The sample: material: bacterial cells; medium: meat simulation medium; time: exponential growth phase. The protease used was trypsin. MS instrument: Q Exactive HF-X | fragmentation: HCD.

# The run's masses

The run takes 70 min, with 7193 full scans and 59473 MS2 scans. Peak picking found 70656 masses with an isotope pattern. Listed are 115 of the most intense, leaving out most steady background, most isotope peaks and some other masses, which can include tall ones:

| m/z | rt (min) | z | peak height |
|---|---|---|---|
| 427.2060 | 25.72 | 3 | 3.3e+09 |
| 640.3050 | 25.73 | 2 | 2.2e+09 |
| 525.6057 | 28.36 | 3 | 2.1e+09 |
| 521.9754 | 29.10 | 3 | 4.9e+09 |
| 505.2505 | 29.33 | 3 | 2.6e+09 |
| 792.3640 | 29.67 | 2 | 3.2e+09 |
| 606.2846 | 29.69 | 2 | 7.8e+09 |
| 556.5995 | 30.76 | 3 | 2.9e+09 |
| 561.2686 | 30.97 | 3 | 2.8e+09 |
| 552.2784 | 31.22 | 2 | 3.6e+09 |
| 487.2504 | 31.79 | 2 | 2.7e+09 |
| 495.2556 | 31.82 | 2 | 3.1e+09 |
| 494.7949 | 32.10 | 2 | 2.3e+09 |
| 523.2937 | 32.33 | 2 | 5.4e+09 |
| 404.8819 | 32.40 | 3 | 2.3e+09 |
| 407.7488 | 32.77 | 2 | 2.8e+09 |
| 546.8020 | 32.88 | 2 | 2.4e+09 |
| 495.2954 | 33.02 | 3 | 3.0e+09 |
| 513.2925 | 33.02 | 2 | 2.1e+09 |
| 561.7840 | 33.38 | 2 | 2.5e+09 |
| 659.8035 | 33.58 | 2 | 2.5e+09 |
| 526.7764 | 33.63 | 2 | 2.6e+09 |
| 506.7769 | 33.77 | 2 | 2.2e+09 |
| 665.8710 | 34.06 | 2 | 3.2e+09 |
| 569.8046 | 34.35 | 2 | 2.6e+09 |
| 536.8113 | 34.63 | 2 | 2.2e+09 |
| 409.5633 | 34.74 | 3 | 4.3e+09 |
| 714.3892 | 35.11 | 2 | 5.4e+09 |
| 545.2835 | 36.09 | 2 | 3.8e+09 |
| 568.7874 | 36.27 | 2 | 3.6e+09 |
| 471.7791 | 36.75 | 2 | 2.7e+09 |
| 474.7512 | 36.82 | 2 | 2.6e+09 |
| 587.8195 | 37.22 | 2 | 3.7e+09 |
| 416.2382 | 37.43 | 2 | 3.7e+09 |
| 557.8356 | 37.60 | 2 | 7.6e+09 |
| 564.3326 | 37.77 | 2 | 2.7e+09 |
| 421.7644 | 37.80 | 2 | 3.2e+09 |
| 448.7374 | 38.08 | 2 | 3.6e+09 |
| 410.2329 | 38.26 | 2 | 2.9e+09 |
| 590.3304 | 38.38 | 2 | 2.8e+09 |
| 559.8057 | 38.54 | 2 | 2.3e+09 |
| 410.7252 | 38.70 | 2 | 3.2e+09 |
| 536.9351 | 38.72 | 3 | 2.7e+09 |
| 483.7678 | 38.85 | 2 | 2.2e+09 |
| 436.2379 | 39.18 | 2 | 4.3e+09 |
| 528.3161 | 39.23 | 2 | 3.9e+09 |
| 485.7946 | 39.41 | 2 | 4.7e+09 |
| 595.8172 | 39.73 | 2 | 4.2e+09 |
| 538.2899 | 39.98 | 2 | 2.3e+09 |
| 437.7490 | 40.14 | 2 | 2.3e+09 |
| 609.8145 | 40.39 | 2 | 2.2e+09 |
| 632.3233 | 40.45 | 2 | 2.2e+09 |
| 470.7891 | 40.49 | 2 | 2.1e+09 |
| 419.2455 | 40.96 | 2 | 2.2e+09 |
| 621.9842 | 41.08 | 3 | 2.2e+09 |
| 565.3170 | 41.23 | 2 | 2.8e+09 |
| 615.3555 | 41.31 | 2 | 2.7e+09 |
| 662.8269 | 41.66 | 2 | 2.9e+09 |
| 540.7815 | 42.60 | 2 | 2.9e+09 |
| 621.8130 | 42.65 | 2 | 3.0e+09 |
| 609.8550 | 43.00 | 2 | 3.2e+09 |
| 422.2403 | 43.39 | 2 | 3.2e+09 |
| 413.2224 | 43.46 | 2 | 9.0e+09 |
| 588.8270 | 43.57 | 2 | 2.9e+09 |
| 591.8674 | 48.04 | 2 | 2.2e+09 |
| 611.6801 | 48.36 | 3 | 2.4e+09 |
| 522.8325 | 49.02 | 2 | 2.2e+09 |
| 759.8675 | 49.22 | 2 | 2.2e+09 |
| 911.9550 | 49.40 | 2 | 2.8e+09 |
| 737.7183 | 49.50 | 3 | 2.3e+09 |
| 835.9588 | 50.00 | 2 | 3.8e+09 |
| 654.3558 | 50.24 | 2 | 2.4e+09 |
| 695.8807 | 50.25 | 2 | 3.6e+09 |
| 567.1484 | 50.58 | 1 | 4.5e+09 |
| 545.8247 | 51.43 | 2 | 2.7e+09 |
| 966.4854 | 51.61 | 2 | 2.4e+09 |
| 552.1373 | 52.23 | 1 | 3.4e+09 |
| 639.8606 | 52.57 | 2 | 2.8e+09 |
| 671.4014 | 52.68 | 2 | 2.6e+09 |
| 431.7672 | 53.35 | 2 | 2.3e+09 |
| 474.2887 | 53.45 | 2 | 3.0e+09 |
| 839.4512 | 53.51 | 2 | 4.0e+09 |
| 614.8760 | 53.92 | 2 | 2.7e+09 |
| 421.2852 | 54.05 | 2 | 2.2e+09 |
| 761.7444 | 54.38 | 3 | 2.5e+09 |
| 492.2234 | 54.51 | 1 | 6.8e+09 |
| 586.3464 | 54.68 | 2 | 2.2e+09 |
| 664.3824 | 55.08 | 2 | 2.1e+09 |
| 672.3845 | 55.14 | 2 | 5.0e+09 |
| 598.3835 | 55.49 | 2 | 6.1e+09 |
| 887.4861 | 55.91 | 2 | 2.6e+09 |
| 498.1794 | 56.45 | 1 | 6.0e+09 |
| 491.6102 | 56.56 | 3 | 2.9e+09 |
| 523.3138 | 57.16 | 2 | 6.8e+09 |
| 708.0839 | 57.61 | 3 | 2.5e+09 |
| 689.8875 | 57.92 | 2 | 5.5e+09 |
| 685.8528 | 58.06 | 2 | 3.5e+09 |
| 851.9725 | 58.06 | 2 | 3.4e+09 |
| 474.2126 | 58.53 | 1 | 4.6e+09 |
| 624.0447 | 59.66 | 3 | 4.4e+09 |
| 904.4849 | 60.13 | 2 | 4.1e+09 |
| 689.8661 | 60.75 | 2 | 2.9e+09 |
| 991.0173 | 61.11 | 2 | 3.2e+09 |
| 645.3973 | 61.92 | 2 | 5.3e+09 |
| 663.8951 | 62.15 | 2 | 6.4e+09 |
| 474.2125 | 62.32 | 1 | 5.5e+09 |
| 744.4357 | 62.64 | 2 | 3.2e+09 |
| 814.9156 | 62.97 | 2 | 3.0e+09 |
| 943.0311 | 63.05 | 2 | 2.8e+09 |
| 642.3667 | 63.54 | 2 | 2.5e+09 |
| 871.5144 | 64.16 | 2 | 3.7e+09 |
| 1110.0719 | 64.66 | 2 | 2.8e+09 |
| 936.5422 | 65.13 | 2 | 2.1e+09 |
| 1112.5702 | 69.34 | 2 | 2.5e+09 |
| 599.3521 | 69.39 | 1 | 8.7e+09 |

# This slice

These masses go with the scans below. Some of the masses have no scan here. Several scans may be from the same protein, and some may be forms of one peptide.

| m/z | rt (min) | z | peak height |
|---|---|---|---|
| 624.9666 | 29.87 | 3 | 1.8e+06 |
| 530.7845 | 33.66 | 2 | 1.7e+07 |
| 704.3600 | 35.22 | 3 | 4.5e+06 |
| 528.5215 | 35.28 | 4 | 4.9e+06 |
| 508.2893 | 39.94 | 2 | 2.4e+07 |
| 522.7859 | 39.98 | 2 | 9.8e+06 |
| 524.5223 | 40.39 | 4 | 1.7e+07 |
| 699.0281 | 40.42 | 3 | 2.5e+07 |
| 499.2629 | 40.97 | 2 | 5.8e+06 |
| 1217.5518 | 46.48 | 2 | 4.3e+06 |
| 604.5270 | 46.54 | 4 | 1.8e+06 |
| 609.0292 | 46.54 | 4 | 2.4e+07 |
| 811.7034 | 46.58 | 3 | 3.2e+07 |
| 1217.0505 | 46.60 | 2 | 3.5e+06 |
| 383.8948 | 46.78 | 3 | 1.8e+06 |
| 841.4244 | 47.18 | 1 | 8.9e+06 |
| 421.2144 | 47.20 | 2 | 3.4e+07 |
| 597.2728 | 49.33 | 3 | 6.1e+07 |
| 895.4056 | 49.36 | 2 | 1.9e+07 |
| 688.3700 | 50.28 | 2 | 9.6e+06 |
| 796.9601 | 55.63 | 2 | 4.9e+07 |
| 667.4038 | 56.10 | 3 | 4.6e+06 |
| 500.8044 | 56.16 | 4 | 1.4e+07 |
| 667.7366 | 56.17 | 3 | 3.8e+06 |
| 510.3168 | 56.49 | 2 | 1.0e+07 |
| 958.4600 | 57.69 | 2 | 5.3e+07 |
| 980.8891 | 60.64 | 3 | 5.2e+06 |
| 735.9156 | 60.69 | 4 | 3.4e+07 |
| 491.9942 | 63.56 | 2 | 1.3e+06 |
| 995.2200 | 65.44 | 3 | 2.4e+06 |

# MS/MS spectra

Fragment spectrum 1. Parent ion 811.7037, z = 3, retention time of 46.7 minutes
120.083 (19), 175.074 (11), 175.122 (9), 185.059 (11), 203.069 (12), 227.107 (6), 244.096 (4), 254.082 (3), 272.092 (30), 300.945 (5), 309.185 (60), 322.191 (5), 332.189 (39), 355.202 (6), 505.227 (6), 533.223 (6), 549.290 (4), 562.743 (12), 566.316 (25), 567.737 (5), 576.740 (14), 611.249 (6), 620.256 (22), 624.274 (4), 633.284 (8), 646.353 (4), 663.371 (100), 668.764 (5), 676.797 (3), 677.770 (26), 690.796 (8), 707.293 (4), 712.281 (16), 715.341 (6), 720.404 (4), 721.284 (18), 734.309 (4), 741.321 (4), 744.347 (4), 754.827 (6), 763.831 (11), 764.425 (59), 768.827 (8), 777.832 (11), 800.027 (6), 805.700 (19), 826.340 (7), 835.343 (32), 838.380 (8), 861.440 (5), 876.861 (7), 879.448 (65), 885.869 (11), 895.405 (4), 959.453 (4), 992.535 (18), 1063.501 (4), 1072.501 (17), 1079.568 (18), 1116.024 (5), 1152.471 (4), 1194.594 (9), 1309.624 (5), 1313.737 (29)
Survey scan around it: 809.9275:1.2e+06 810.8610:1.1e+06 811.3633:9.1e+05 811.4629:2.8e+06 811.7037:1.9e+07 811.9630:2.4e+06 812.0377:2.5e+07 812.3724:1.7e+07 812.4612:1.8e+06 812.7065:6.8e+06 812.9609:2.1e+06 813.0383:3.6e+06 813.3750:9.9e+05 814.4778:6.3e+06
Candidate: DSSPEKGHGNDDDSLDTPPFFR
Confidence: near certain
Source protein: Cell division protein FtsZ (ftsZ, A0AAW8R9A9)
Fragment ions:
663.371 → y5
879.448 → y7
764.425 → y6
332.189 → y5²⁺
835.343 → b16²⁺
272.092 → b3-H2O
677.770 → b13²⁺
566.316 → y4
620.256 → b12²⁺
120.083 → Imm-F
805.700 → prec-H2O³⁺
721.284 → b14²⁺
1079.568 → y9
992.535 → y8
1072.501 → y19²⁺
712.281 → b14-H2O²⁺
562.743 → b11²⁺
203.069 → b2
175.074 → a2
777.832 → b15²⁺
185.059 → b2-H2O
885.869 → b17²⁺
1194.594 → y10
175.122 → y1
838.380 → b8
768.827 → b15-H2O²⁺
826.340 → b16-H2O²⁺
876.861 → b17-H2O²⁺
505.227 → b10²⁺
227.107 → int. PE
611.249 → b12-H2O²⁺
715.341 → y19³⁺
355.202 → int. PEK
668.764 → b13-H2O²⁺
861.440 → y7-H2O
1309.624 → y11
1116.024 → y20²⁺
322.191 → y2
959.453 → y17²⁺
895.405 → b9
744.347 → y20³⁺
1063.501 → y19-H2O²⁺
549.290 → y4-NH3

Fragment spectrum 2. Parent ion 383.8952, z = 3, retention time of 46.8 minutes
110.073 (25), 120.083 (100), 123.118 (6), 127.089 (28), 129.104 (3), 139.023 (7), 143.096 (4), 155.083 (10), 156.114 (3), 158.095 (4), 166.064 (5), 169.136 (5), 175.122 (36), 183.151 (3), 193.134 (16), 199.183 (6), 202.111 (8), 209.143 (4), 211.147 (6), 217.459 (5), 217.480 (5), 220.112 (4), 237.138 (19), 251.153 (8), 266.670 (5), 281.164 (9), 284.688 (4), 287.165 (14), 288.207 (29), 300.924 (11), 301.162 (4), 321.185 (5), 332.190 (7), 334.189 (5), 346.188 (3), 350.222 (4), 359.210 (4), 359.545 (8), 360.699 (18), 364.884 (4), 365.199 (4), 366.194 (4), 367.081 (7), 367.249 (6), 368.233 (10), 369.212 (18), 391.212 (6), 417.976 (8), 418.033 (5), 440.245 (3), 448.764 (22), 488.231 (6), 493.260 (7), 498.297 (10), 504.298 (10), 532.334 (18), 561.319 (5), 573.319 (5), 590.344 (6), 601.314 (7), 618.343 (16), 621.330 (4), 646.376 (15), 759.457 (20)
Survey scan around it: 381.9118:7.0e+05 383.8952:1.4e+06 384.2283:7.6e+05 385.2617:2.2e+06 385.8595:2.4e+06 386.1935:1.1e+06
Candidate: GPVHLNFPLR
Confidence: near certain
Source protein: 2-succinyl-5-enolpyruvyl-6-hydroxy-3-cyclohexene-1-carboxylate synthase (menD, A0A7Z8CZF7)
Fragment ions:
120.083 → Imm-F
175.122 → y1
288.207 → y2
127.089 → a2
110.073 → Imm-H
448.764 → y7²⁺
759.457 → y6
237.138 → int. VH
532.334 → y4
618.343 → b6
193.134 → y3²⁺
646.376 → y5
155.083 → b2
498.297 → y8²⁺
368.233 → y3-NH3
504.298 → b5
251.153 → int. HL
601.314 → b6-NH3
211.147 → int. PL
590.344 → a6
391.212 → b4
367.249 → y3-H2O
266.670 → y4²⁺
334.189 → int. PVH
561.319 → int. PVHLN
365.199 → int. HLN
301.162 → b6-NH3²⁺
350.222 → int. VHL
209.143 → int. VH-CO
158.095 → y1-NH3
364.884 → y9³⁺
440.245 → y7-NH3²⁺
183.151 → int. PL-CO

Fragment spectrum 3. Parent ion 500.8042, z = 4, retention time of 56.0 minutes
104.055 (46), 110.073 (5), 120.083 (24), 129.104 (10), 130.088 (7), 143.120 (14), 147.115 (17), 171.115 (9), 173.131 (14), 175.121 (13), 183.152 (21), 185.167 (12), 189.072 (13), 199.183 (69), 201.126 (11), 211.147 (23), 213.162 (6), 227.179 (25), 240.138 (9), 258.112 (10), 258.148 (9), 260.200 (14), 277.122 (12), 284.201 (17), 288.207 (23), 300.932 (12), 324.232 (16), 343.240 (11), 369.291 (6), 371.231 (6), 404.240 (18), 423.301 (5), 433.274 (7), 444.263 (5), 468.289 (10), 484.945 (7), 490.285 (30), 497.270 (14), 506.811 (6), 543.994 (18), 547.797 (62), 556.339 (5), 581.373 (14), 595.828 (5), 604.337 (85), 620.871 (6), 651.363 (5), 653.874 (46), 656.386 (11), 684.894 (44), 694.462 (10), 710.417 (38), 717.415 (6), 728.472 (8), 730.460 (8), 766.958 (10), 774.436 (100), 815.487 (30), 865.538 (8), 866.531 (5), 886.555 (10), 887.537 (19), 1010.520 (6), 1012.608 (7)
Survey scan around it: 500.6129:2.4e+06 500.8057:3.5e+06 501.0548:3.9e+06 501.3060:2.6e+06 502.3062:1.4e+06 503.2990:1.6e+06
Candidate: LSGIPLLVLTADRPHELR
Confidence: near certain
Source protein: 2-succinyl-5-enolpyruvyl-6-hydroxy-3-cyclohexene-1-carboxylate synthase (menD, A0A7Z8CZF7)
Fragment ions:
604.337 → y10²⁺
547.797 → y9²⁺
653.874 → y11²⁺
710.417 → y12²⁺
815.487 → y14²⁺
288.207 → y2
404.240 → y6²⁺
543.994 → y14³⁺
324.232 → int. IPL
497.270 → y8²⁺
173.131 → a2
581.373 → b6
175.121 → y1
343.240 → a4
201.126 → b2
766.958 → y13²⁺
694.462 → b7
468.289 → b5
240.138 → b3-H2O
258.148 → b3
371.231 → b4
423.301 → int. PLLV
651.363 → y5
110.073 → Imm-H
595.828 → y10-NH3²⁺
Likely also present: LLGLNPFAR (2+, m/z 500.81): b2 227.179, b3 284.201, y4 490.285, y6 717.415, y7 774.436

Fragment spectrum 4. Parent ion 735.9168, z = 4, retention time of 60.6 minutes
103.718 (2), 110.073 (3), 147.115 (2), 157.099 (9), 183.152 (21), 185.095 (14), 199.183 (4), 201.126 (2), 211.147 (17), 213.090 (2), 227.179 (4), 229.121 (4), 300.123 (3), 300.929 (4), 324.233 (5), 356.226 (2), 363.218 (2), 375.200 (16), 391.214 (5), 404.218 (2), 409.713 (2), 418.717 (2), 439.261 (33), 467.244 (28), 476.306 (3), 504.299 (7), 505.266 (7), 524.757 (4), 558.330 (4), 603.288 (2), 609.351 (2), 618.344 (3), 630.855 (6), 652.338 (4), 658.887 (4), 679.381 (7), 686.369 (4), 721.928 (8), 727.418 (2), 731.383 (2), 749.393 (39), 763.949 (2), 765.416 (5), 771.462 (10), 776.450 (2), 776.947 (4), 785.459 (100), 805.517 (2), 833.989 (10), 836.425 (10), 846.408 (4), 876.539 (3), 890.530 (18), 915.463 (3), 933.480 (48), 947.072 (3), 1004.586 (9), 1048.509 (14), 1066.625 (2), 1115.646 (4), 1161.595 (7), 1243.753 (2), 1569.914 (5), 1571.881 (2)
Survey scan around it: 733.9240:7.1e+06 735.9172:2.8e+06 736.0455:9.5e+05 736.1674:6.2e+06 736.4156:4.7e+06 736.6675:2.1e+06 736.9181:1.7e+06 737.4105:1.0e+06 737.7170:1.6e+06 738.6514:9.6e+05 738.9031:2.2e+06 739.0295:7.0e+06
Relative to scan 2, this peptide measures about 1790.97 Da heavier. The peaks in common include that scan's b4, b5 and b6.
Candidate: GPVHLNFPLREPLVPILDPSPFTQEK
Confidence: near certain
Source protein: 2-succinyl-5-enolpyruvyl-6-hydroxy-3-cyclohexene-1-carboxylate synthase (menD, A0A7Z8CZF7)
Fragment ions:
785.459 → b14²⁺
933.480 → y8
749.393 → y6
439.261 → int. EPLV
467.244 → y8²⁺
183.152 → int. PL-CO
890.530 → b16²⁺
211.147 → int. PL
375.200 → y6²⁺
1048.509 → y9
185.095 → int. PS
833.989 → b15²⁺
836.425 → y7
157.099 → int. PS-CO
1004.586 → b18²⁺
1161.595 → y10
504.299 → b5
505.266 → y4
679.381 → b12²⁺
630.855 → b11²⁺
324.233 → int. PIL
765.416 → b7
1569.914 → b14
391.214 → b4
686.369 → y12²⁺
652.338 → y5
227.179 → int. IL
776.947 → b14-NH3²⁺
199.183 → int. IL-CO
524.757 → y9²⁺
229.121 → int. LD
300.123 → int. DPS
915.463 → y8-H2O
947.072 → b17²⁺
618.344 → b6
110.073 → Imm-H
476.306 → a5
213.090 → int. DP
363.218 → a4
603.288 → int. PFTQE
147.115 → y1
201.126 → int. LD-CO
404.218 → y3
418.717 → y7²⁺
776.450 → b14-H2O²⁺
731.383 → y6-H2O
409.713 → y7-H2O²⁺

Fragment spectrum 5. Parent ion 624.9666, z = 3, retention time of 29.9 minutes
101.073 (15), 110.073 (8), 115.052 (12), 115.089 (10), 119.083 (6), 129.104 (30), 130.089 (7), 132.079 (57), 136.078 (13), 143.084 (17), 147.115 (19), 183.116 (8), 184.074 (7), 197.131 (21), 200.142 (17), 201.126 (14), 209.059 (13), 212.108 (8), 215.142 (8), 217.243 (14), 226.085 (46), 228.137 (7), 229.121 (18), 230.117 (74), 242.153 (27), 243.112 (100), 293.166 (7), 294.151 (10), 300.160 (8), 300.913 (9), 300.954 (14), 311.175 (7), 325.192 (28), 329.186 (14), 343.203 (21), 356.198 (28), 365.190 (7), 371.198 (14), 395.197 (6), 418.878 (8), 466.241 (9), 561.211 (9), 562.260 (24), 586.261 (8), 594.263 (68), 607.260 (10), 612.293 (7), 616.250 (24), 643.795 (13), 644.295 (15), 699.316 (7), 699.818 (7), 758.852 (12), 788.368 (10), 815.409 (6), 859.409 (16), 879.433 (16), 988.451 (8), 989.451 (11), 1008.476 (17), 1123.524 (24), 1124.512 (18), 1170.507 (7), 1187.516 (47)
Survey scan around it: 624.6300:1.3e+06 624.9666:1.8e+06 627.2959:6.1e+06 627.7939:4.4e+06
Candidate: no confident match

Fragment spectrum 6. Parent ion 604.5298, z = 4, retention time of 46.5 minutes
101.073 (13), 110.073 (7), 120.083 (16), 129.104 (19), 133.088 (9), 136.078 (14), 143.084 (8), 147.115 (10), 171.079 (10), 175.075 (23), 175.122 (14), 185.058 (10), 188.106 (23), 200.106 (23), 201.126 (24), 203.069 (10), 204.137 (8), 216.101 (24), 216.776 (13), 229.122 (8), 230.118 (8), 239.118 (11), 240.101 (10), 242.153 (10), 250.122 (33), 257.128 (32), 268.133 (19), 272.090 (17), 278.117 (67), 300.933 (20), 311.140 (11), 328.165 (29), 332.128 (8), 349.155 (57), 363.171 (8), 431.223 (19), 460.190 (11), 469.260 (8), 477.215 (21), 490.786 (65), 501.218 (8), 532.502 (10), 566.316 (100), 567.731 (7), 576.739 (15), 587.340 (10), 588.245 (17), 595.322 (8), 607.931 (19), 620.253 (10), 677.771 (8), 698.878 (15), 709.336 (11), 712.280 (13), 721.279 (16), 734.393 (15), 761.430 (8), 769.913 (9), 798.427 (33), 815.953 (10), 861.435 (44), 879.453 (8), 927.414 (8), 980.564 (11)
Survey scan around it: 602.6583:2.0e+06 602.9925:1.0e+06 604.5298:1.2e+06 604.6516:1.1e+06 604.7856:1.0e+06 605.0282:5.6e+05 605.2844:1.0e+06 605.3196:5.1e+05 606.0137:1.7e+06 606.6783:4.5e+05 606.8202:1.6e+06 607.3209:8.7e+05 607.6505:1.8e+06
Candidate: DSSPEKGHGNDDDSLD[Dehydrated]TPPFFR
Confidence: long shot
Could also be: DSSPEKGHGNDDDSLDT[Dehydrated]PPFFR, long shot; DSSPEKGHGNDDDS[Dehydrated]LDTPPFFR, long shot
Source protein: Cell division protein FtsZ (ftsZ, A0AAW8R9A9), if the peptide is right
Fragment ions, assuming the first:
566.316 → y4
861.435 → y7
175.075 → a2
431.223 → y7²⁺
272.090 → b3-H2O
120.083 → Imm-F
721.279 → b14²⁺
175.122 → y1
712.280 → b14-H2O²⁺
709.336 → y19³⁺
620.253 → b12²⁺
185.058 → b2-H2O
203.069 → b2
677.771 → b13²⁺
469.260 → y3
110.073 → Imm-H

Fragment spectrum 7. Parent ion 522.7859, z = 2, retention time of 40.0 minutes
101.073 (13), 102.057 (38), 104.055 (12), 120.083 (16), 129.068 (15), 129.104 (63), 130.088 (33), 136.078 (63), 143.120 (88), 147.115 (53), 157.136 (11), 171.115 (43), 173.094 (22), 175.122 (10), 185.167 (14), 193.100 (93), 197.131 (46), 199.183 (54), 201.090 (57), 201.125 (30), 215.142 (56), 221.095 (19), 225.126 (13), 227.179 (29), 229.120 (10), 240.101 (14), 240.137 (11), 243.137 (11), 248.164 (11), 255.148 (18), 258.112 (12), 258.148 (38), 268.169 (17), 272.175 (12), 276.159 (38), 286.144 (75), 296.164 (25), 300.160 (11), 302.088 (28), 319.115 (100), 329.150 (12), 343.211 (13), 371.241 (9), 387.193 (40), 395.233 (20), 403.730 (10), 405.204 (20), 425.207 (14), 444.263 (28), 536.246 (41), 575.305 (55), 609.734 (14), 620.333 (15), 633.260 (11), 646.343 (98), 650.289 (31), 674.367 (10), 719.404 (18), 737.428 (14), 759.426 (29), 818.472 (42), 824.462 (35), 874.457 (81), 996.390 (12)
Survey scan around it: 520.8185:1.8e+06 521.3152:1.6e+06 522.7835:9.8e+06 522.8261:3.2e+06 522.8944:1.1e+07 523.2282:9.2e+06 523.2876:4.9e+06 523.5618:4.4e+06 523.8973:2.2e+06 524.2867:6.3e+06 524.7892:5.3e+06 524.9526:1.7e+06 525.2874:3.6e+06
Candidate: AVDIAMTAPR
Confidence: near certain
Source protein: 2-succinyl-5-enolpyruvyl-6-hydroxy-3-cyclohexene-1-carboxylate synthase (menD, A0A7Z8CZF7)
Fragment ions:
646.343 → y6
143.120 → a2
874.457 → y8
286.144 → b3
575.305 → y5
171.115 → b2
258.148 → a3
759.426 → y7
444.263 → y4
255.148 → y2-NH3
343.211 → y3
272.175 → y2
104.055 → Imm-M
300.160 → int. DIA
175.122 → y1

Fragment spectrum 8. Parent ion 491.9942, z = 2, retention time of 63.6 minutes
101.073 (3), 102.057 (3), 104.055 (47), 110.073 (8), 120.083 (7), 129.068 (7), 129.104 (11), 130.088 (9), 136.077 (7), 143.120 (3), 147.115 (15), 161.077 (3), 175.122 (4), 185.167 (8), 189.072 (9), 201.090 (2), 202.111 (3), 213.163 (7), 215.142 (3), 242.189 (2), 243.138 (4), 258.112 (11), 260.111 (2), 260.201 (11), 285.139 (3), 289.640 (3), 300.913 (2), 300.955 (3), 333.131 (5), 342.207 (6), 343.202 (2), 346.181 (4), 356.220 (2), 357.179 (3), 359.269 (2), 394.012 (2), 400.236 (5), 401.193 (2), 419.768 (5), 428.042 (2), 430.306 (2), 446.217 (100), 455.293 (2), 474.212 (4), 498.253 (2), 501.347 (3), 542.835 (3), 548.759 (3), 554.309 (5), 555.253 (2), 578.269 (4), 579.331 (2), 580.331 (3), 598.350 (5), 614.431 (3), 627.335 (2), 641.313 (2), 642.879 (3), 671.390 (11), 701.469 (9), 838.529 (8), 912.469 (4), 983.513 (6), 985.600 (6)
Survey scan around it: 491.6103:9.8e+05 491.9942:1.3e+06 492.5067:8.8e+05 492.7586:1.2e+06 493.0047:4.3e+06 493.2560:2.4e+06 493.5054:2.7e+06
Candidate: no confident match

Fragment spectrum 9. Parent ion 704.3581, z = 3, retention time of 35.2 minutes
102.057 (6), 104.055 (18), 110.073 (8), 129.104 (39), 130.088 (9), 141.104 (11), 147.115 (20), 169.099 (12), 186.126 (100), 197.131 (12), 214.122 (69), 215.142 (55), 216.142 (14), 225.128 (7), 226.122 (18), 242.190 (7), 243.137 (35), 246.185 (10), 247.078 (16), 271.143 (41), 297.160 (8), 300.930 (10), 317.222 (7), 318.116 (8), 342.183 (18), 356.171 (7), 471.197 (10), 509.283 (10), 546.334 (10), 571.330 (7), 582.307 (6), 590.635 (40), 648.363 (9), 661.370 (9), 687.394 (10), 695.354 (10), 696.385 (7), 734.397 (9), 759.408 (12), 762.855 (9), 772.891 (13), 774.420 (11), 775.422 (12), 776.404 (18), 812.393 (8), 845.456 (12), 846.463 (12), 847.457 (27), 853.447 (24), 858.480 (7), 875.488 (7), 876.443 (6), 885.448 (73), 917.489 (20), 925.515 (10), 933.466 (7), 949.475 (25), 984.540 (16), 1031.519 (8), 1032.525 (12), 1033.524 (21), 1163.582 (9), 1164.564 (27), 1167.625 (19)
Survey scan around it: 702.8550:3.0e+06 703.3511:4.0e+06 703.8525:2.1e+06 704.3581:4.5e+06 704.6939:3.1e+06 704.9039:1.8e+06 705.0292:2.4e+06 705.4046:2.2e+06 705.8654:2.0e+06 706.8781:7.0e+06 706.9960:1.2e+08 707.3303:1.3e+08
Candidate: NVGAPQAM[Oxidation]DQVHLYSTHVK
Confidence: near certain
Source protein: 2-succinyl-5-enolpyruvyl-6-hydroxy-3-cyclohexene-1-carboxylate synthase (menD, A0A7Z8CZF7)
Fragment ions:
186.126 → a2
885.448 → y15²⁺
214.122 → b2
271.143 → b3
129.104 → y1-H2O
949.475 → y17²⁺
853.447 → y15-CH4SO²⁺
147.115 → y1
342.183 → b4
104.055 → Imm-M
226.122 → int. PQ
984.540 → y8
772.891 → y13²⁺
169.099 → int. AP
141.104 → int. AP-CO
246.185 → y2
734.397 → y6
130.088 → y1-NH3
297.160 → int. APQ
110.073 → Imm-H
571.330 → y5
876.443 → y15-H2O²⁺
Likely also present: EIMDAANNTGAAVK (2+, m/z 702.85): b2 243.137, y3 317.222, y6 546.334, y8 774.420, y9 845.456

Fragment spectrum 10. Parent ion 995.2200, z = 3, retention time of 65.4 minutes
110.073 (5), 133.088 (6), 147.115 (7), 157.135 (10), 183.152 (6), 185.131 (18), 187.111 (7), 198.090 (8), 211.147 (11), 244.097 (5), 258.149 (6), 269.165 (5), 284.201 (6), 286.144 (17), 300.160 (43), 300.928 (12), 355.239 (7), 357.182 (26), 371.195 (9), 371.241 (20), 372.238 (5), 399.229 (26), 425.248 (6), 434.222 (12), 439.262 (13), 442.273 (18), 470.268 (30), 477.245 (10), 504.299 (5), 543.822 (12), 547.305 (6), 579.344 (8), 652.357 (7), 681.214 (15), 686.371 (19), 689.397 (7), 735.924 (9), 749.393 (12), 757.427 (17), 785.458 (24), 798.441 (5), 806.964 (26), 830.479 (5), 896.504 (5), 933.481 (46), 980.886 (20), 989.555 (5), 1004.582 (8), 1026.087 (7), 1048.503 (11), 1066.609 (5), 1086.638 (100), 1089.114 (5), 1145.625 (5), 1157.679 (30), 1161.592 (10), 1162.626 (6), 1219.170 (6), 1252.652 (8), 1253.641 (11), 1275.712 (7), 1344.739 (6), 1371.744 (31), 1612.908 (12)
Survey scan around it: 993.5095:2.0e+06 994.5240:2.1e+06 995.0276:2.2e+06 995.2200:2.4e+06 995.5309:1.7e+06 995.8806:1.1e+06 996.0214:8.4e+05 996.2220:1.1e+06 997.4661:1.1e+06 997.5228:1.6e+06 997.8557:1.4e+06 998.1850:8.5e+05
Candidate: [Carbamyl]-GPVHLNFPLREPLVPILDPSPFTQEK
Confidence: long shot
Source protein: 2-succinyl-5-enolpyruvyl-6-hydroxy-3-cyclohexene-1-carboxylate synthase (menD, A0A7Z8CZF7), if the peptide is right
Fragment ions:
933.481 → y8
1371.744 → y12
806.964 → b14²⁺
686.371 → y12²⁺
757.427 → b13²⁺
439.262 → int. EPLV
1612.908 → b14
434.222 → b4
749.393 → y6
1048.503 → y9
1161.592 → y10
198.090 → b2
652.357 → b11²⁺
1026.087 → b18²⁺
147.115 → y1
1275.712 → y22²⁺
1219.170 → y21²⁺
547.305 → b5
258.149 → y2-H2O
269.165 → a3
798.441 → b14-NH3²⁺
896.504 → y16-H2O²⁺
989.555 → prec-NH3³⁺
110.073 → Imm-H

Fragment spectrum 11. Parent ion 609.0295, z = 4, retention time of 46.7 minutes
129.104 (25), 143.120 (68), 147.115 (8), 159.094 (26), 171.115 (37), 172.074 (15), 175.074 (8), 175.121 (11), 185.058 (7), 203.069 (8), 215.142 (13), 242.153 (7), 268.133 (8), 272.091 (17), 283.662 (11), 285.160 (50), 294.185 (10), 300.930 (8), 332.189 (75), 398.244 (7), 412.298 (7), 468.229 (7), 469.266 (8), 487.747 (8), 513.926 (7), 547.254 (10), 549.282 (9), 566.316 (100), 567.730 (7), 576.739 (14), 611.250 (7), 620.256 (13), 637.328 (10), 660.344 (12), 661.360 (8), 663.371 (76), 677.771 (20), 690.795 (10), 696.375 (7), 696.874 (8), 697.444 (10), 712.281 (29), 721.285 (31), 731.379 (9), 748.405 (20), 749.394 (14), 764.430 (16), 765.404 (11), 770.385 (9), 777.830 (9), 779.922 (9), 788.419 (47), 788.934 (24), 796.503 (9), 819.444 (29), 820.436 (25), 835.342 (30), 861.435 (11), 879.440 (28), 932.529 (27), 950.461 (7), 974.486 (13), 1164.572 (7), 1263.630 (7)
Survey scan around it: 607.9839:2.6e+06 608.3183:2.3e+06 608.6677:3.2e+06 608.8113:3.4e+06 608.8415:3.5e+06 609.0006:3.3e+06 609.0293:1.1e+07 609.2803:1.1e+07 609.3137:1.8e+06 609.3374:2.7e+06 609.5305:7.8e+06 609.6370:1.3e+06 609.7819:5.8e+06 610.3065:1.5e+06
Same neutral mass as scan 1, at another charge and at about the same time. The peaks in common include scan 1's b14²⁺, b15²⁺, b16²⁺, y1, y4, y5, y5²⁺ and y7.
Candidate: DSSPEKGHGNDDDSLDTPPFFR
Confidence: very likely
Source protein: Cell division protein FtsZ (ftsZ, A0AAW8R9A9)
Fragment ions:
566.316 → y4
663.371 → y5
332.189 → y5²⁺
721.285 → b14²⁺
835.342 → b16²⁺
712.281 → b14-H2O²⁺
879.440 → y7
677.771 → b13²⁺
272.091 → b3-H2O
620.256 → b12²⁺
175.121 → y1
283.662 → y4²⁺
861.435 → y7-H2O
549.282 → int. PEKGH
777.830 → b15²⁺
469.266 → y3
175.074 → a2
203.069 → b2
185.058 → b2-H2O
611.250 → b12-H2O²⁺
Likely also present: NGLLASLNSTAR (2+, m/z 608.85): b2 172.074, b3 285.160, b4 398.244, y7 748.405, y8 819.444, y9 932.529

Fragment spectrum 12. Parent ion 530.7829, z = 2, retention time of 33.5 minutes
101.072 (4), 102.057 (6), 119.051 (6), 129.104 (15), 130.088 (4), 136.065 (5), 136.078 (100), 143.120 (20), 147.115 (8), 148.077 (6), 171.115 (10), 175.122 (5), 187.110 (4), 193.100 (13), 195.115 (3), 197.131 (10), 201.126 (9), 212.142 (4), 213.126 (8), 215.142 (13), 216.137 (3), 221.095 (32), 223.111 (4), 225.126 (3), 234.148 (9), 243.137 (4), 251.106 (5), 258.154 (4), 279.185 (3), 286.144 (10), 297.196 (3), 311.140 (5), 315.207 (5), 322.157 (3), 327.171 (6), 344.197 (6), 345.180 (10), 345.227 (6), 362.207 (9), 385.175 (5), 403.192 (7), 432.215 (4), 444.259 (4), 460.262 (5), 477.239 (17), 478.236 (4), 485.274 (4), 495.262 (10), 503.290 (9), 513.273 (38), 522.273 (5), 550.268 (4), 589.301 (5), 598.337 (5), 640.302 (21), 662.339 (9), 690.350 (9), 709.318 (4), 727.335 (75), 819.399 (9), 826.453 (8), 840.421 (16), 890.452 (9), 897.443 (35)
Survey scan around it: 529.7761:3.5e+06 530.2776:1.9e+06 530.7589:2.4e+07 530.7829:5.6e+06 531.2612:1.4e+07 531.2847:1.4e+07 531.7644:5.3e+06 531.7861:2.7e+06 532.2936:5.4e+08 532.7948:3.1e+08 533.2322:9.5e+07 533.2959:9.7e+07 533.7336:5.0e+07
Compared with scan 7, this peptide measures about 15.99 Da heavier. Shared peaks include scan 7's b2, b3, y1 and y4. Shifted by that mass: scan 7's y6 to 662.339, y8 to 890.452.
Candidate: AVDIAM[Oxidation]TAPR
Confidence: very likely
Source protein: 2-succinyl-5-enolpyruvyl-6-hydroxy-3-cyclohexene-1-carboxylate synthase (menD, A0A7Z8CZF7)
Fragment ions:
143.120 → a2
286.144 → b3
171.115 → b2
495.262 → y9²⁺
890.452 → y8
662.339 → y6
826.453 → y8-CH4SO
598.337 → y6-CH4SO
175.122 → y1
522.273 → prec-NH3²⁺
444.259 → y4
Likely also present: YGISYDQSK (2+, m/z 530.76): y1 147.115, b2 221.095, y2 234.148, y3 362.207, y4 477.239, y5 640.302, y6 727.335, y7 840.421, y8 897.443

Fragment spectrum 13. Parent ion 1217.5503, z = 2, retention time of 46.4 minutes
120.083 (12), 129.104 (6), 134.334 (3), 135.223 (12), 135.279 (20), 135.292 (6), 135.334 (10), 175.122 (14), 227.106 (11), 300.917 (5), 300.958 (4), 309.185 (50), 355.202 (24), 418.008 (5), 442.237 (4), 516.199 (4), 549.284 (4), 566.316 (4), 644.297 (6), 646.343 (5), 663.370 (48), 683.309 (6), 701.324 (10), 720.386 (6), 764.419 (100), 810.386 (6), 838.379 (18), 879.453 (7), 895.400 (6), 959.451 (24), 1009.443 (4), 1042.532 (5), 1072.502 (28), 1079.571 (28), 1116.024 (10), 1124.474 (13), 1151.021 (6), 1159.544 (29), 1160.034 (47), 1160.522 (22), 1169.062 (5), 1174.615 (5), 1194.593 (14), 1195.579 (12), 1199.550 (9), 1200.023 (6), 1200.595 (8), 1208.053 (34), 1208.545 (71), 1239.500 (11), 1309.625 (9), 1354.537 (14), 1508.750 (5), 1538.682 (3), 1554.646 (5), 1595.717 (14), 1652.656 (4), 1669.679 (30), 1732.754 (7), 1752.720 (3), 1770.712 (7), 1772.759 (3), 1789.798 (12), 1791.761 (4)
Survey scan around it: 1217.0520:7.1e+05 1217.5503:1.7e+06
Candidate: DSSPEKGHGNDDDSLDTPPFFR with an M+1 precursor
Confidence: near certain
Source protein: Cell division protein FtsZ (ftsZ, A0AAW8R9A9)
Fragment ions:
764.419 → y6
1208.545 → prec-NH3²⁺
663.370 → y5
1208.053 → prec-H2O²⁺
1669.679 → b16
1159.544 → y21²⁺
1072.502 → y19²⁺
1079.571 → y9
355.202 → int. PEK
959.451 → y17²⁺
838.379 → b8
175.122 → y1
1194.593 → y10
1595.717 → y14
1354.537 → b13
1124.474 → b11
1789.798 → y16
120.083 → Imm-F
1239.500 → b12
227.106 → int. PE
701.324 → b7
1116.024 → y20²⁺
1309.625 → y11
879.453 → y7
1770.712 → b17
895.400 → b9
644.297 → b6
810.386 → a8
1151.021 → y21-NH3²⁺
683.309 → b7-H2O
1554.646 → b15
646.343 → y5-NH3
516.199 → b5
566.316 → y4
1009.443 → b10
549.284 → y4-NH3
442.237 → int. SPEK
1652.656 → b16-NH3
1538.682 → y13
1752.720 → b17-H2O
1772.759 → y16-NH3

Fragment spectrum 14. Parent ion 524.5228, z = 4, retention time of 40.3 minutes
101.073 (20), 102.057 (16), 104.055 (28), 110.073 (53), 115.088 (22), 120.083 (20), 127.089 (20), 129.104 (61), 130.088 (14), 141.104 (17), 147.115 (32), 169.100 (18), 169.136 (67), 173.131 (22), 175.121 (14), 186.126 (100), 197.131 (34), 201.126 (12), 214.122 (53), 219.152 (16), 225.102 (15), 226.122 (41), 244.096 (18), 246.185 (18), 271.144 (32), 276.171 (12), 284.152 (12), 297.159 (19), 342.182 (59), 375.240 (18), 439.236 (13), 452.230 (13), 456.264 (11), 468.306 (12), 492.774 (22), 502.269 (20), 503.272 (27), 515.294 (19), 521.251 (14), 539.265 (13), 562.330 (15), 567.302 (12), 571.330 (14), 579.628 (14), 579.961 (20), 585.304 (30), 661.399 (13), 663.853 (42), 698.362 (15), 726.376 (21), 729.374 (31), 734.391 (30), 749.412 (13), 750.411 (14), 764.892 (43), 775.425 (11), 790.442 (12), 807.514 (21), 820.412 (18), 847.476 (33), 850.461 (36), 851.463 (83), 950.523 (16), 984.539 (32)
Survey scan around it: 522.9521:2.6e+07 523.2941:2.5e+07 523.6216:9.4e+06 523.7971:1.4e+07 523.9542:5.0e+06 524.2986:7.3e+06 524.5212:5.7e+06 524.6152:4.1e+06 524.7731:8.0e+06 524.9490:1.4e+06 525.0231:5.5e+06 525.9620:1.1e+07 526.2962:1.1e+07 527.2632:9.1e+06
Against scan 9, this peptide measures about 15.99 Da lighter. The peaks in common include that scan's b2, b3, b4, y1, y2, y5, y6 and y8. Shifted by that mass, divided by the ion's charge: scan 9's y13²⁺ to 764.892.
Candidate: NVGAPQAMDQVHLYSTHVK
Confidence: near certain
Source protein: 2-succinyl-5-enolpyruvyl-6-hydroxy-3-cyclohexene-1-carboxylate synthase (menD, A0A7Z8CZF7)
Fragment ions:
186.126 → a2
129.104 → y1-H2O
342.182 → b4
214.122 → b2
110.073 → Imm-H
764.892 → y13²⁺
663.853 → y11²⁺
226.122 → int. PQ
847.476 → y7
271.144 → b3
984.539 → y8
147.115 → y1
729.374 → y12²⁺
585.304 → y15³⁺
734.391 → y6
104.055 → Imm-M
492.774 → y8²⁺
101.073 → Imm-Q
297.159 → int. APQ
244.096 → int. DQ
246.185 → y2
820.412 → y14-NH3²⁺
169.100 → int. AP
141.104 → int. AP-CO
571.330 → y5
130.088 → y1-NH3
439.236 → b5
567.302 → b6

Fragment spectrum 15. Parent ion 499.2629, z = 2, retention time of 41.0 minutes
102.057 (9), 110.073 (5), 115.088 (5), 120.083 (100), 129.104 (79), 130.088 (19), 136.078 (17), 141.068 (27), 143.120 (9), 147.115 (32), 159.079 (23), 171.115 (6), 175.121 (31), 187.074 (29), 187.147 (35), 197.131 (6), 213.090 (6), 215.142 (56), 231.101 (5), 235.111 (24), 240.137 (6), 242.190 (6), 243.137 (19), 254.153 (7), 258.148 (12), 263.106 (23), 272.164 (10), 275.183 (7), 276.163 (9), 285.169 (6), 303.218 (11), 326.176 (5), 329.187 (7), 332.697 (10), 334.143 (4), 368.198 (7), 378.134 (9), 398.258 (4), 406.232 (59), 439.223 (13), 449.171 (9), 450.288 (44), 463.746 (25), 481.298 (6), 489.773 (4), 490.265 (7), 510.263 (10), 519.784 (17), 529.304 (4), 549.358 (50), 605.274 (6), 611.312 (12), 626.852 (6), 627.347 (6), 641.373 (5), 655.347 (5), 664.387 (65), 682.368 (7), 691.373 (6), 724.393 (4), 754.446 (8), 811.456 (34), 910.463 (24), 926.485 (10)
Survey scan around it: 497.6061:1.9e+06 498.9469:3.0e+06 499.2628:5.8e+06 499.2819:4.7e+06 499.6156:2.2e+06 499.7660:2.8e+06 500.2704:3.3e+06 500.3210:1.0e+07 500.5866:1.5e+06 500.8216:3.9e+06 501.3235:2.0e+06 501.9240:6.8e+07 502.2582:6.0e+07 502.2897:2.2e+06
Candidate: ADFDVFKR
Confidence: very likely
Source protein: Cell division protein FtsZ (ftsZ, A0AAW8R9A9)
Fragment ions:
120.083 → Imm-F
664.387 → y5
406.232 → y6²⁺
549.358 → y4
450.288 → y3
811.456 → y6
175.121 → y1
187.074 → b2
463.746 → y7²⁺
235.111 → int. DF-CO
263.106 → int. DF
159.079 → a2
303.218 → y2
926.485 → y7
332.697 → y5²⁺
449.171 → b4
378.134 → int. DFD
275.183 → y4²⁺
490.265 → prec-H2O²⁺
334.143 → b3
Likely also present: IETLKGEITAYEK (3+, m/z 498.95): y1 147.115, b2 243.137, y3 439.223, y4 510.263, y5 611.312, y6 724.393, y8 910.463

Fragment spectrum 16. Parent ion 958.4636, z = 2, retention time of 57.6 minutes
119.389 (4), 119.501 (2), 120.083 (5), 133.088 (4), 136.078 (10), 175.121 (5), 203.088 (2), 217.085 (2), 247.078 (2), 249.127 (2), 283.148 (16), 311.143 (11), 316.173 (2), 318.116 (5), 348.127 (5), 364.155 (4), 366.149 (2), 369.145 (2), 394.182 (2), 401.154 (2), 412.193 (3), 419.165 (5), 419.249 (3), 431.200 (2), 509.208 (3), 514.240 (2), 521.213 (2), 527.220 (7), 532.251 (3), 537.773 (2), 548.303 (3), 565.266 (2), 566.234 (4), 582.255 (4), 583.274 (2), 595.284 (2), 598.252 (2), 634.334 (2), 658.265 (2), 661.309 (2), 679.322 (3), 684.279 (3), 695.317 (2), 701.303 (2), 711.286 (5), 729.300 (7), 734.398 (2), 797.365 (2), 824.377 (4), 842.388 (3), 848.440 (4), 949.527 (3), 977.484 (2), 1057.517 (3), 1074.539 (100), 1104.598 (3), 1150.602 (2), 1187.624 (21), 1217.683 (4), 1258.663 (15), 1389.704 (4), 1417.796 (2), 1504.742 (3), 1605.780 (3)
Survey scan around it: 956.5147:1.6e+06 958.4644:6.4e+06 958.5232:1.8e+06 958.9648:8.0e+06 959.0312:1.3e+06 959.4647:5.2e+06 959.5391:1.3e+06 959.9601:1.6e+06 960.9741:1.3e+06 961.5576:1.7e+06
Candidate: YFTDMALPENSVEMLR
Confidence: near certain
Source protein: 2-succinyl-5-enolpyruvyl-6-hydroxy-3-cyclohexene-1-carboxylate synthase (menD, A0A7Z8CZF7)
Fragment ions:
1074.539 → y9
1187.624 → y10
283.148 → a2
1258.663 → y11
311.143 → b2
136.078 → Imm-Y
729.300 → b6
527.220 → b4
419.165 → int. TDMA
318.116 → int. DMA
175.121 → y1
120.083 → Imm-F
711.286 → b6-H2O
348.127 → int. TDM
848.440 → y7
364.155 → int. FTD
1389.704 → y12
824.377 → b7-H2O
419.249 → y3
1605.780 → y14
412.193 → b3
1057.517 → y9-NH3
1504.742 → y13
509.208 → b4-H2O
842.388 → b7
316.173 → int. MAL
537.773 → y9²⁺
658.265 → b5
701.303 → a6
203.088 → int. MA
431.200 → int. DMAL
977.484 → y8
249.127 → int. FT
247.078 → int. DM
734.398 → y6
217.085 → int. TD
394.182 → b3-H2O

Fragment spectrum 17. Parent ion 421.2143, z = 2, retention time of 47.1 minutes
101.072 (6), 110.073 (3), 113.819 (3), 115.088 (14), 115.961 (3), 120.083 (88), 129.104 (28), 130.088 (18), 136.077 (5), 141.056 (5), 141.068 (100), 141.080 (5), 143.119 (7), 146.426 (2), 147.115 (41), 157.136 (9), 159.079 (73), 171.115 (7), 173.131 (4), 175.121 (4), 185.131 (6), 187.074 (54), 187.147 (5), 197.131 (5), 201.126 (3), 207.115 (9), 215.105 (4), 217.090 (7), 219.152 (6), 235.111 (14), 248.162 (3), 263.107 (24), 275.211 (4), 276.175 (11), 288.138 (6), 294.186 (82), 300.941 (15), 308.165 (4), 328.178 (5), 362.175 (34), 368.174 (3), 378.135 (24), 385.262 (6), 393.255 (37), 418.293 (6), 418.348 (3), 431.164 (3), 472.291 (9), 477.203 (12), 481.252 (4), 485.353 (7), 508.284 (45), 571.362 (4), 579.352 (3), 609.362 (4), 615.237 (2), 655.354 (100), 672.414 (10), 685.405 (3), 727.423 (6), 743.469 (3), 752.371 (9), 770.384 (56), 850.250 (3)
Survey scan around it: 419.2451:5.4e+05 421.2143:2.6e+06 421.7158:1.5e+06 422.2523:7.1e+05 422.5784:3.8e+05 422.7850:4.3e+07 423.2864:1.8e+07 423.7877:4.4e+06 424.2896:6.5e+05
Relative to scan 15, this peptide measures about 156.10 Da lighter. Recurring here: that scan's b2. Moved by the same mass: that scan's y2 to 147.115 (y1 here), y3 to 294.186 (y2 here), y4 to 393.255 (y3 here), y5 to 508.284 (y4 here), y6 to 655.354 (y5 here).
Candidate: ADFDVFK
Confidence: near certain
Source protein: Cell division protein FtsZ (ftsZ, A0AAW8R9A9)
Fragment ions:
655.354 → y5
120.083 → Imm-F
294.186 → y2
159.079 → a2
770.384 → y6
187.074 → b2
508.284 → y4
147.115 → y1
393.255 → y3
362.175 → int. FDV
129.104 → y1-H2O
263.107 → int. DF
378.135 → int. DFD
130.088 → y1-NH3
235.111 → int. DF-CO
477.203 → int. DFDV
276.175 → y2-H2O
752.371 → y6-H2O
328.178 → y5²⁺
215.105 → int. DV
431.164 → b4-H2O

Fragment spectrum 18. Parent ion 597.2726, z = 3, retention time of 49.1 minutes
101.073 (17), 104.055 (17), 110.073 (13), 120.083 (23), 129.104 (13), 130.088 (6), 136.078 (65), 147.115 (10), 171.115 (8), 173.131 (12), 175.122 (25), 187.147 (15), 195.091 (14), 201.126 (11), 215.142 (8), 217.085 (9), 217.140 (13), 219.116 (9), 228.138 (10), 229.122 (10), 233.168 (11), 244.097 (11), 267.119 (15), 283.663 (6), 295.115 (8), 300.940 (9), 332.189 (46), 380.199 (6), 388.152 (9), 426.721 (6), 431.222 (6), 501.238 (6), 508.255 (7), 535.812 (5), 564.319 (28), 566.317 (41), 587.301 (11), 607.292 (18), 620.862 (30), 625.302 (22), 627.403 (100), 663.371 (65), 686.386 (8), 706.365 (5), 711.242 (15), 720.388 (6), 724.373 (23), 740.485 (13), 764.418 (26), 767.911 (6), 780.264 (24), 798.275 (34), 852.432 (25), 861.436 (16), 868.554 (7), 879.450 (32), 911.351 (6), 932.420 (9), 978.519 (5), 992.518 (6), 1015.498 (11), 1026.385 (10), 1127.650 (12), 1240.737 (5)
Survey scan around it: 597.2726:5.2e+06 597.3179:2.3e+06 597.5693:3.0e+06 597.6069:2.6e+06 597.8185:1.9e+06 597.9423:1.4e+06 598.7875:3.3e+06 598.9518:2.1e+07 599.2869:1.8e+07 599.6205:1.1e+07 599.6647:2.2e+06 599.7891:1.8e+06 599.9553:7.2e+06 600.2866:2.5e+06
Relative to scan 11, this peptide measures about 643.29 Da lighter. Shared peaks include that scan's y1, y4, y4²⁺, y5, y5²⁺ and y7.
Candidate: GHGNDDDSLDTPPFFR
Confidence: near certain
Source protein: Cell division protein FtsZ (ftsZ, A0AAW8R9A9)
Fragment ions:
663.371 → y5
332.189 → y5²⁺
566.317 → y4
798.275 → b8
879.450 → y7
764.418 → y6
175.122 → y1
780.264 → b8-H2O
120.083 → Imm-F
861.436 → y7-H2O
711.242 → b7
195.091 → b2
110.073 → Imm-H
1026.385 → b10
431.222 → y7-H2O²⁺
283.663 → y4²⁺

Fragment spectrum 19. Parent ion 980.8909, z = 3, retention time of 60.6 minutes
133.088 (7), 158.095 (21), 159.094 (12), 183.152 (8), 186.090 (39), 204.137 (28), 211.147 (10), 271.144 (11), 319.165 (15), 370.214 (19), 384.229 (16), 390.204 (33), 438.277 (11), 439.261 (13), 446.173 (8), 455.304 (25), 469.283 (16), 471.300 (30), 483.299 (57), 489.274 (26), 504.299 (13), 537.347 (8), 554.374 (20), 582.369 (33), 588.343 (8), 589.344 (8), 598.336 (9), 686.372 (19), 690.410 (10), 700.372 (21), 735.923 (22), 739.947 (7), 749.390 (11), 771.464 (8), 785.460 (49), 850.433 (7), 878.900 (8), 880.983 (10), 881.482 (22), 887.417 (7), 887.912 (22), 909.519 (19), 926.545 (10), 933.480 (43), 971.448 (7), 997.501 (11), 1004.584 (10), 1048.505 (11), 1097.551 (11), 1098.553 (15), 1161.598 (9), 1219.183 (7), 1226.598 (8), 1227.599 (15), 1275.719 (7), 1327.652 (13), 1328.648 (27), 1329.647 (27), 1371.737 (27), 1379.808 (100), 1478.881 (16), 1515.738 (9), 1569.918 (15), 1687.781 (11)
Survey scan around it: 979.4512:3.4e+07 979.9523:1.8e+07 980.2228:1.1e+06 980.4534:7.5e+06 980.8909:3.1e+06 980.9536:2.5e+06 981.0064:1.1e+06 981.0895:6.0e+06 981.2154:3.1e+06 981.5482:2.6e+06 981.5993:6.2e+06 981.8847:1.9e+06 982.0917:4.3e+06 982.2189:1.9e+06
Same neutral mass as scan 4, in a different charge state and at about the same time. The peaks in common include that scan's b14, b14²⁺, b18²⁺, y6, y8, y9, y10 and y12²⁺.
Candidate: GPVHLNFPLREPLVPILDPSPFTQEK
Confidence: very likely
Source protein: 2-succinyl-5-enolpyruvyl-6-hydroxy-3-cyclohexene-1-carboxylate synthase (menD, A0A7Z8CZF7)
Fragment ions:
785.460 → b14²⁺
933.480 → y8
1371.737 → y12
735.923 → b13²⁺
686.372 → y12²⁺
1569.918 → b14
439.261 → int. EPLV
504.299 → b5
1048.505 → y9
749.390 → y6
1004.584 → b18²⁺
1161.598 → y10
1219.183 → y21²⁺
1275.719 → y22²⁺
Likely also present: VLGGGVVPGSLVLIGGDPGIGK (2+, m/z 981.09): y2 204.137, b5 384.229, y5 471.300, b6 483.299, b7 582.369, y8 700.372, y10 926.545, y15 1379.808, y16 1478.881

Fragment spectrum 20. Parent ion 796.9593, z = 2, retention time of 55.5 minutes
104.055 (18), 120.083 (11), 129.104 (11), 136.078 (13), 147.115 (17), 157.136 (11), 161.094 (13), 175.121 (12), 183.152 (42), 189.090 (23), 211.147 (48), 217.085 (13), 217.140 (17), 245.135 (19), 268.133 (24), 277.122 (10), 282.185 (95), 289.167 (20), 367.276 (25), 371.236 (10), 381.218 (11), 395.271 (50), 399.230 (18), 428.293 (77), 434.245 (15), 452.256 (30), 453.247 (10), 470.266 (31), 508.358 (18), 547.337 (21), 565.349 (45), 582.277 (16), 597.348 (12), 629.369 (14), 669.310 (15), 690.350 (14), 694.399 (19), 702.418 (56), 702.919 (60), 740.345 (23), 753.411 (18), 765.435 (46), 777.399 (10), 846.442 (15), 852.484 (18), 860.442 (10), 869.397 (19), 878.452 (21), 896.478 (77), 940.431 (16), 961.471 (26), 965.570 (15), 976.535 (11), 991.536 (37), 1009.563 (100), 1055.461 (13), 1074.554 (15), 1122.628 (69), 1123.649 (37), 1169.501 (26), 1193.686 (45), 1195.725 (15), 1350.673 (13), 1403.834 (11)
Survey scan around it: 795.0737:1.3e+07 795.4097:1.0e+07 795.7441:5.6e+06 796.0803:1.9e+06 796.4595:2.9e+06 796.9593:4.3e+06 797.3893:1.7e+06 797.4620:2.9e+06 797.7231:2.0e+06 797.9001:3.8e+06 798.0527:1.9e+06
Candidate: STPLAILMAEHPALK with an M+1 precursor
Confidence: near certain
Source protein: 2-succinyl-5-enolpyruvyl-6-hydroxy-3-cyclohexene-1-carboxylate synthase (menD, A0A7Z8CZF7)
Fragment ions:
1009.563 → y9
282.185 → int. PLA
896.478 → y8
428.293 → y4
702.919 → y13²⁺ iso1
702.418 → y13²⁺
395.271 → int. PLAI
211.147 → int. PL
765.435 → y7
1193.686 → y11
565.349 → y5
183.152 → int. PL-CO
470.266 → b5
452.256 → b5-H2O
268.133 → b3-H2O
189.090 → b2
694.399 → y6
245.135 → int. LM
508.358 → int. PLAIL
104.055 → Imm-M
399.230 → b4
147.115 → y1
217.140 → int. LM-CO
161.094 → a2
597.348 → y11²⁺
381.218 → b4-H2O
1403.834 → y13
129.104 → y1-H2O
371.236 → a4

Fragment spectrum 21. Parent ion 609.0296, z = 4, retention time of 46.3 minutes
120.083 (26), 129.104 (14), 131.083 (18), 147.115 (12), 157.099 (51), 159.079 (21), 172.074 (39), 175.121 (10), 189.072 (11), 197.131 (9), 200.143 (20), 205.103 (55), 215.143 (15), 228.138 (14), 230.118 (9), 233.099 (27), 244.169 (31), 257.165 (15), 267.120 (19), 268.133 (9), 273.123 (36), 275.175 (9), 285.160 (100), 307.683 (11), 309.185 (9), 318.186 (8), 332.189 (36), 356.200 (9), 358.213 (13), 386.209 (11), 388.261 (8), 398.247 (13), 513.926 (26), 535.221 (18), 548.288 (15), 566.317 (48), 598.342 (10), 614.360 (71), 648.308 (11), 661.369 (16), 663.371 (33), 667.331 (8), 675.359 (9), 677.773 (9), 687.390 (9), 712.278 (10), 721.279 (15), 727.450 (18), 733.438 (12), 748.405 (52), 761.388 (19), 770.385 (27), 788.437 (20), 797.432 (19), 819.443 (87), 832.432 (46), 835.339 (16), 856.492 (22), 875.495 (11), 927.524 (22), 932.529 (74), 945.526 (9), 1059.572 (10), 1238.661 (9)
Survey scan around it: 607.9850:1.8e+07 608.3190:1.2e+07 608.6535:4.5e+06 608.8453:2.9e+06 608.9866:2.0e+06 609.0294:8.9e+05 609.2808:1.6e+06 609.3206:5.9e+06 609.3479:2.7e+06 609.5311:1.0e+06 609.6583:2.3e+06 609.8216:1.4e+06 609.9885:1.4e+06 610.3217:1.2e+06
Same neutral mass as scan 1, in a different charge state and at about the same time. The peaks in common include that scan's b13²⁺, b14²⁺, b16²⁺, y1, y4, y5 and y5²⁺.
Candidate: DSSPEKGHGNDDDSLDTPPFFR
Confidence: very likely
Source protein: Cell division protein FtsZ (ftsZ, A0AAW8R9A9)
Fragment ions:
566.317 → y4
332.189 → y5²⁺
663.371 → y5
120.083 → Imm-F
835.339 → b16²⁺
721.279 → b14²⁺
712.278 → b14-H2O²⁺
175.121 → y1
677.773 → b13²⁺
Likely also present: NGLLASLNSTAR (2+, m/z 608.85): b2 172.074, b3 285.160, b4 398.247, y5 548.288, y6 661.369, y7 748.405, y8 819.443, y9 932.529

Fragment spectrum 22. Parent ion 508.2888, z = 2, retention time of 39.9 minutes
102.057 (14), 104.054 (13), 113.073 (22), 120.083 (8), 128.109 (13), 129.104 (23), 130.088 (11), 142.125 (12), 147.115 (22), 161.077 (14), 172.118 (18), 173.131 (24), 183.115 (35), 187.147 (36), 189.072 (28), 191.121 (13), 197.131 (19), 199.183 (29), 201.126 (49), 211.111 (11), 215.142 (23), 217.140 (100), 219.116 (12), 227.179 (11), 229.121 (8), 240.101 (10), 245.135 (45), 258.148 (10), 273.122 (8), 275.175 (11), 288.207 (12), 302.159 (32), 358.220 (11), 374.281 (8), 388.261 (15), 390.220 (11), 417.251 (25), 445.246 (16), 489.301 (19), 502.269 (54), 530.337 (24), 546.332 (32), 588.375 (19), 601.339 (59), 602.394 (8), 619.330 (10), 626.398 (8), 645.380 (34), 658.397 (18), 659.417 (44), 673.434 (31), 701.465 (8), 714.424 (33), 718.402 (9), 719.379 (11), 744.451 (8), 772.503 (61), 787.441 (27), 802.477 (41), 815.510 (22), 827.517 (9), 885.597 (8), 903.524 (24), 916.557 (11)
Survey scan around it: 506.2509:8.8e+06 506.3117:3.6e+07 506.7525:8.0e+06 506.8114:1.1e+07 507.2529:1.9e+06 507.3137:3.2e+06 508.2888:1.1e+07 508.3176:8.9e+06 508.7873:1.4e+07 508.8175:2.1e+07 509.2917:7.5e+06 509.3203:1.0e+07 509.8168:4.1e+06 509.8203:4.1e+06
Candidate: GMIIVGPNSK
Confidence: near certain
Source protein: 2-succinyl-5-enolpyruvyl-6-hydroxy-3-cyclohexene-1-carboxylate synthase (menD, A0A7Z8CZF7)
Fragment ions:
601.339 → y6
502.269 → y5
714.424 → y7
302.159 → b3
189.072 → b2
129.104 → y1-H2O
147.115 → y1
445.246 → y4
161.077 → a2
104.054 → Imm-M
358.220 → int. MII
130.088 → y1-NH3
827.517 → y8
Likely also present: LTEATLLQK (2+, m/z 508.81): b2 215.142, y2 275.175, y3 388.261, y5 602.394, y6 673.434, y7 802.477, y8 903.524

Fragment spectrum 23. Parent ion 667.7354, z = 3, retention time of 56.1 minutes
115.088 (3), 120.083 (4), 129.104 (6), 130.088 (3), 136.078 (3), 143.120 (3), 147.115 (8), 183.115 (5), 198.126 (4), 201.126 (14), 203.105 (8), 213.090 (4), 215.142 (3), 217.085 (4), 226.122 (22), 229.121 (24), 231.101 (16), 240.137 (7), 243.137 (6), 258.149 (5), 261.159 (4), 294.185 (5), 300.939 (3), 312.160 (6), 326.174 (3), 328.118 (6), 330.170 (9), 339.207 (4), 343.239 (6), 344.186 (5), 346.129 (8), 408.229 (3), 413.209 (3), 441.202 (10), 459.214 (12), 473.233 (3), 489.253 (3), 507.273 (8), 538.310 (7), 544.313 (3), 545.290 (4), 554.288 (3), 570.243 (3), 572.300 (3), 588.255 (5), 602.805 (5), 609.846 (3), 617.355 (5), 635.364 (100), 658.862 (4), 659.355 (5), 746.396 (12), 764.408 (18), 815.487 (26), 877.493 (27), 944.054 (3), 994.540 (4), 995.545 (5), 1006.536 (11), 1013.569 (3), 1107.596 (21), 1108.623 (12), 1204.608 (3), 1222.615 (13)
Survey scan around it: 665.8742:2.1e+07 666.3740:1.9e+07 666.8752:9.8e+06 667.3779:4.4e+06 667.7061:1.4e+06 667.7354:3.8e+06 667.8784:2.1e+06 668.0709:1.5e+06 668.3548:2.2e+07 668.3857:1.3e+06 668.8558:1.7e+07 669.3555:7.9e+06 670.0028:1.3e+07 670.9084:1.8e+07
Candidate: LSGIPLLVLTADRPHELR with an M+1 precursor
Confidence: toss-up
Source protein: 2-succinyl-5-enolpyruvyl-6-hydroxy-3-cyclohexene-1-carboxylate synthase (menD, A0A7Z8CZF7), if the peptide is right
Fragment ions:
815.487 → y14²⁺
201.126 → b2
240.137 → b3-H2O
258.149 → b3
183.115 → b2-H2O
944.054 → y17²⁺

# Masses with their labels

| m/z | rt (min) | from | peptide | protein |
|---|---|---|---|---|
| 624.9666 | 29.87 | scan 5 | unlabelled | - |
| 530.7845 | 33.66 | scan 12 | AVDIAM[Oxidation]TAPR | menD |
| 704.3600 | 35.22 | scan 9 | NVGAPQAM[Oxidation]DQVHLYSTHVK | menD |
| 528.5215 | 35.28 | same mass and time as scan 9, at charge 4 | NVGAPQAM[Oxidation]DQVHLYSTHVK | menD |
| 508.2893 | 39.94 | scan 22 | GMIIVGPNSK | menD |
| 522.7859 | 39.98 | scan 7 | AVDIAMTAPR | menD |
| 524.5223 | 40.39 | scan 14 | NVGAPQAMDQVHLYSTHVK | menD |
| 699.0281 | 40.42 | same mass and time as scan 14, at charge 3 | NVGAPQAMDQVHLYSTHVK | menD |
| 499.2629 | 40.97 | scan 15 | ADFDVFKR | ftsZ |
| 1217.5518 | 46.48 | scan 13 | DSSPEKGHGNDDDSLDTPPFFR with an M+1 precursor | ftsZ |
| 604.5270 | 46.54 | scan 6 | DSSPEKGHGNDDDSLD[Dehydrated]TPPFFR (only a guess) | ftsZ, if the peptide is right |
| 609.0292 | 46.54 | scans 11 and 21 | DSSPEKGHGNDDDSLDTPPFFR | ftsZ |
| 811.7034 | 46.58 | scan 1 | DSSPEKGHGNDDDSLDTPPFFR | ftsZ |
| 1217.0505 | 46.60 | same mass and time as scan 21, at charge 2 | DSSPEKGHGNDDDSLDTPPFFR | ftsZ |
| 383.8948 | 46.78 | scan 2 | GPVHLNFPLR | menD |
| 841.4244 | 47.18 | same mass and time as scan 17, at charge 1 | ADFDVFK | ftsZ |
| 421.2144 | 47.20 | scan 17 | ADFDVFK | ftsZ |
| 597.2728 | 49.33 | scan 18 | GHGNDDDSLDTPPFFR | ftsZ |
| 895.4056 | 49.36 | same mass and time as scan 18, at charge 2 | GHGNDDDSLDTPPFFR | ftsZ |
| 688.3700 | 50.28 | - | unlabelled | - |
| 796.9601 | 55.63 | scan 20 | STPLAILMAEHPALK with an M+1 precursor | menD |
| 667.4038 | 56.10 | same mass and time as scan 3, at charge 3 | LSGIPLLVLTADRPHELR | menD |
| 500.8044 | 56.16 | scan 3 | LSGIPLLVLTADRPHELR | menD |
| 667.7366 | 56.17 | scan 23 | LSGIPLLVLTADRPHELR with an M+1 precursor (only a guess) | menD, if the peptide is right |
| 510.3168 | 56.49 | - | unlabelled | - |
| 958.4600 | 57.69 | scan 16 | YFTDMALPENSVEMLR | menD |
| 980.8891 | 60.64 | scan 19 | GPVHLNFPLREPLVPILDPSPFTQEK | menD |
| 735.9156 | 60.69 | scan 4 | GPVHLNFPLREPLVPILDPSPFTQEK | menD |
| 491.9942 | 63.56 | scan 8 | unlabelled | - |
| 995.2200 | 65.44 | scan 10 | [Carbamyl]-GPVHLNFPLREPLVPILDPSPFTQEK (only a guess) | menD, if the peptide is right |

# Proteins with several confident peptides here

- Scans 1, 11, 13, 15, 17, 18 and 21: 4 peptides of Cell division protein FtsZ (ftsZ, A0AAW8R9A9). These scans cover residues 390-419 of its 423 residues. Scan 6 may belong here too.
- Scans 2, 3, 4, 7, 9, 12, 14, 16, 19, 20 and 22: 8 peptides of 2-succinyl-5-enolpyruvyl-6-hydroxy-3-cyclohexene-1-carboxylate synthase (menD, A0A7Z8CZF7). These scans cover residues 35-49, 96-148, 157-192 and 223-232 of its 581 residues. Scans 10 and 23 may belong here too.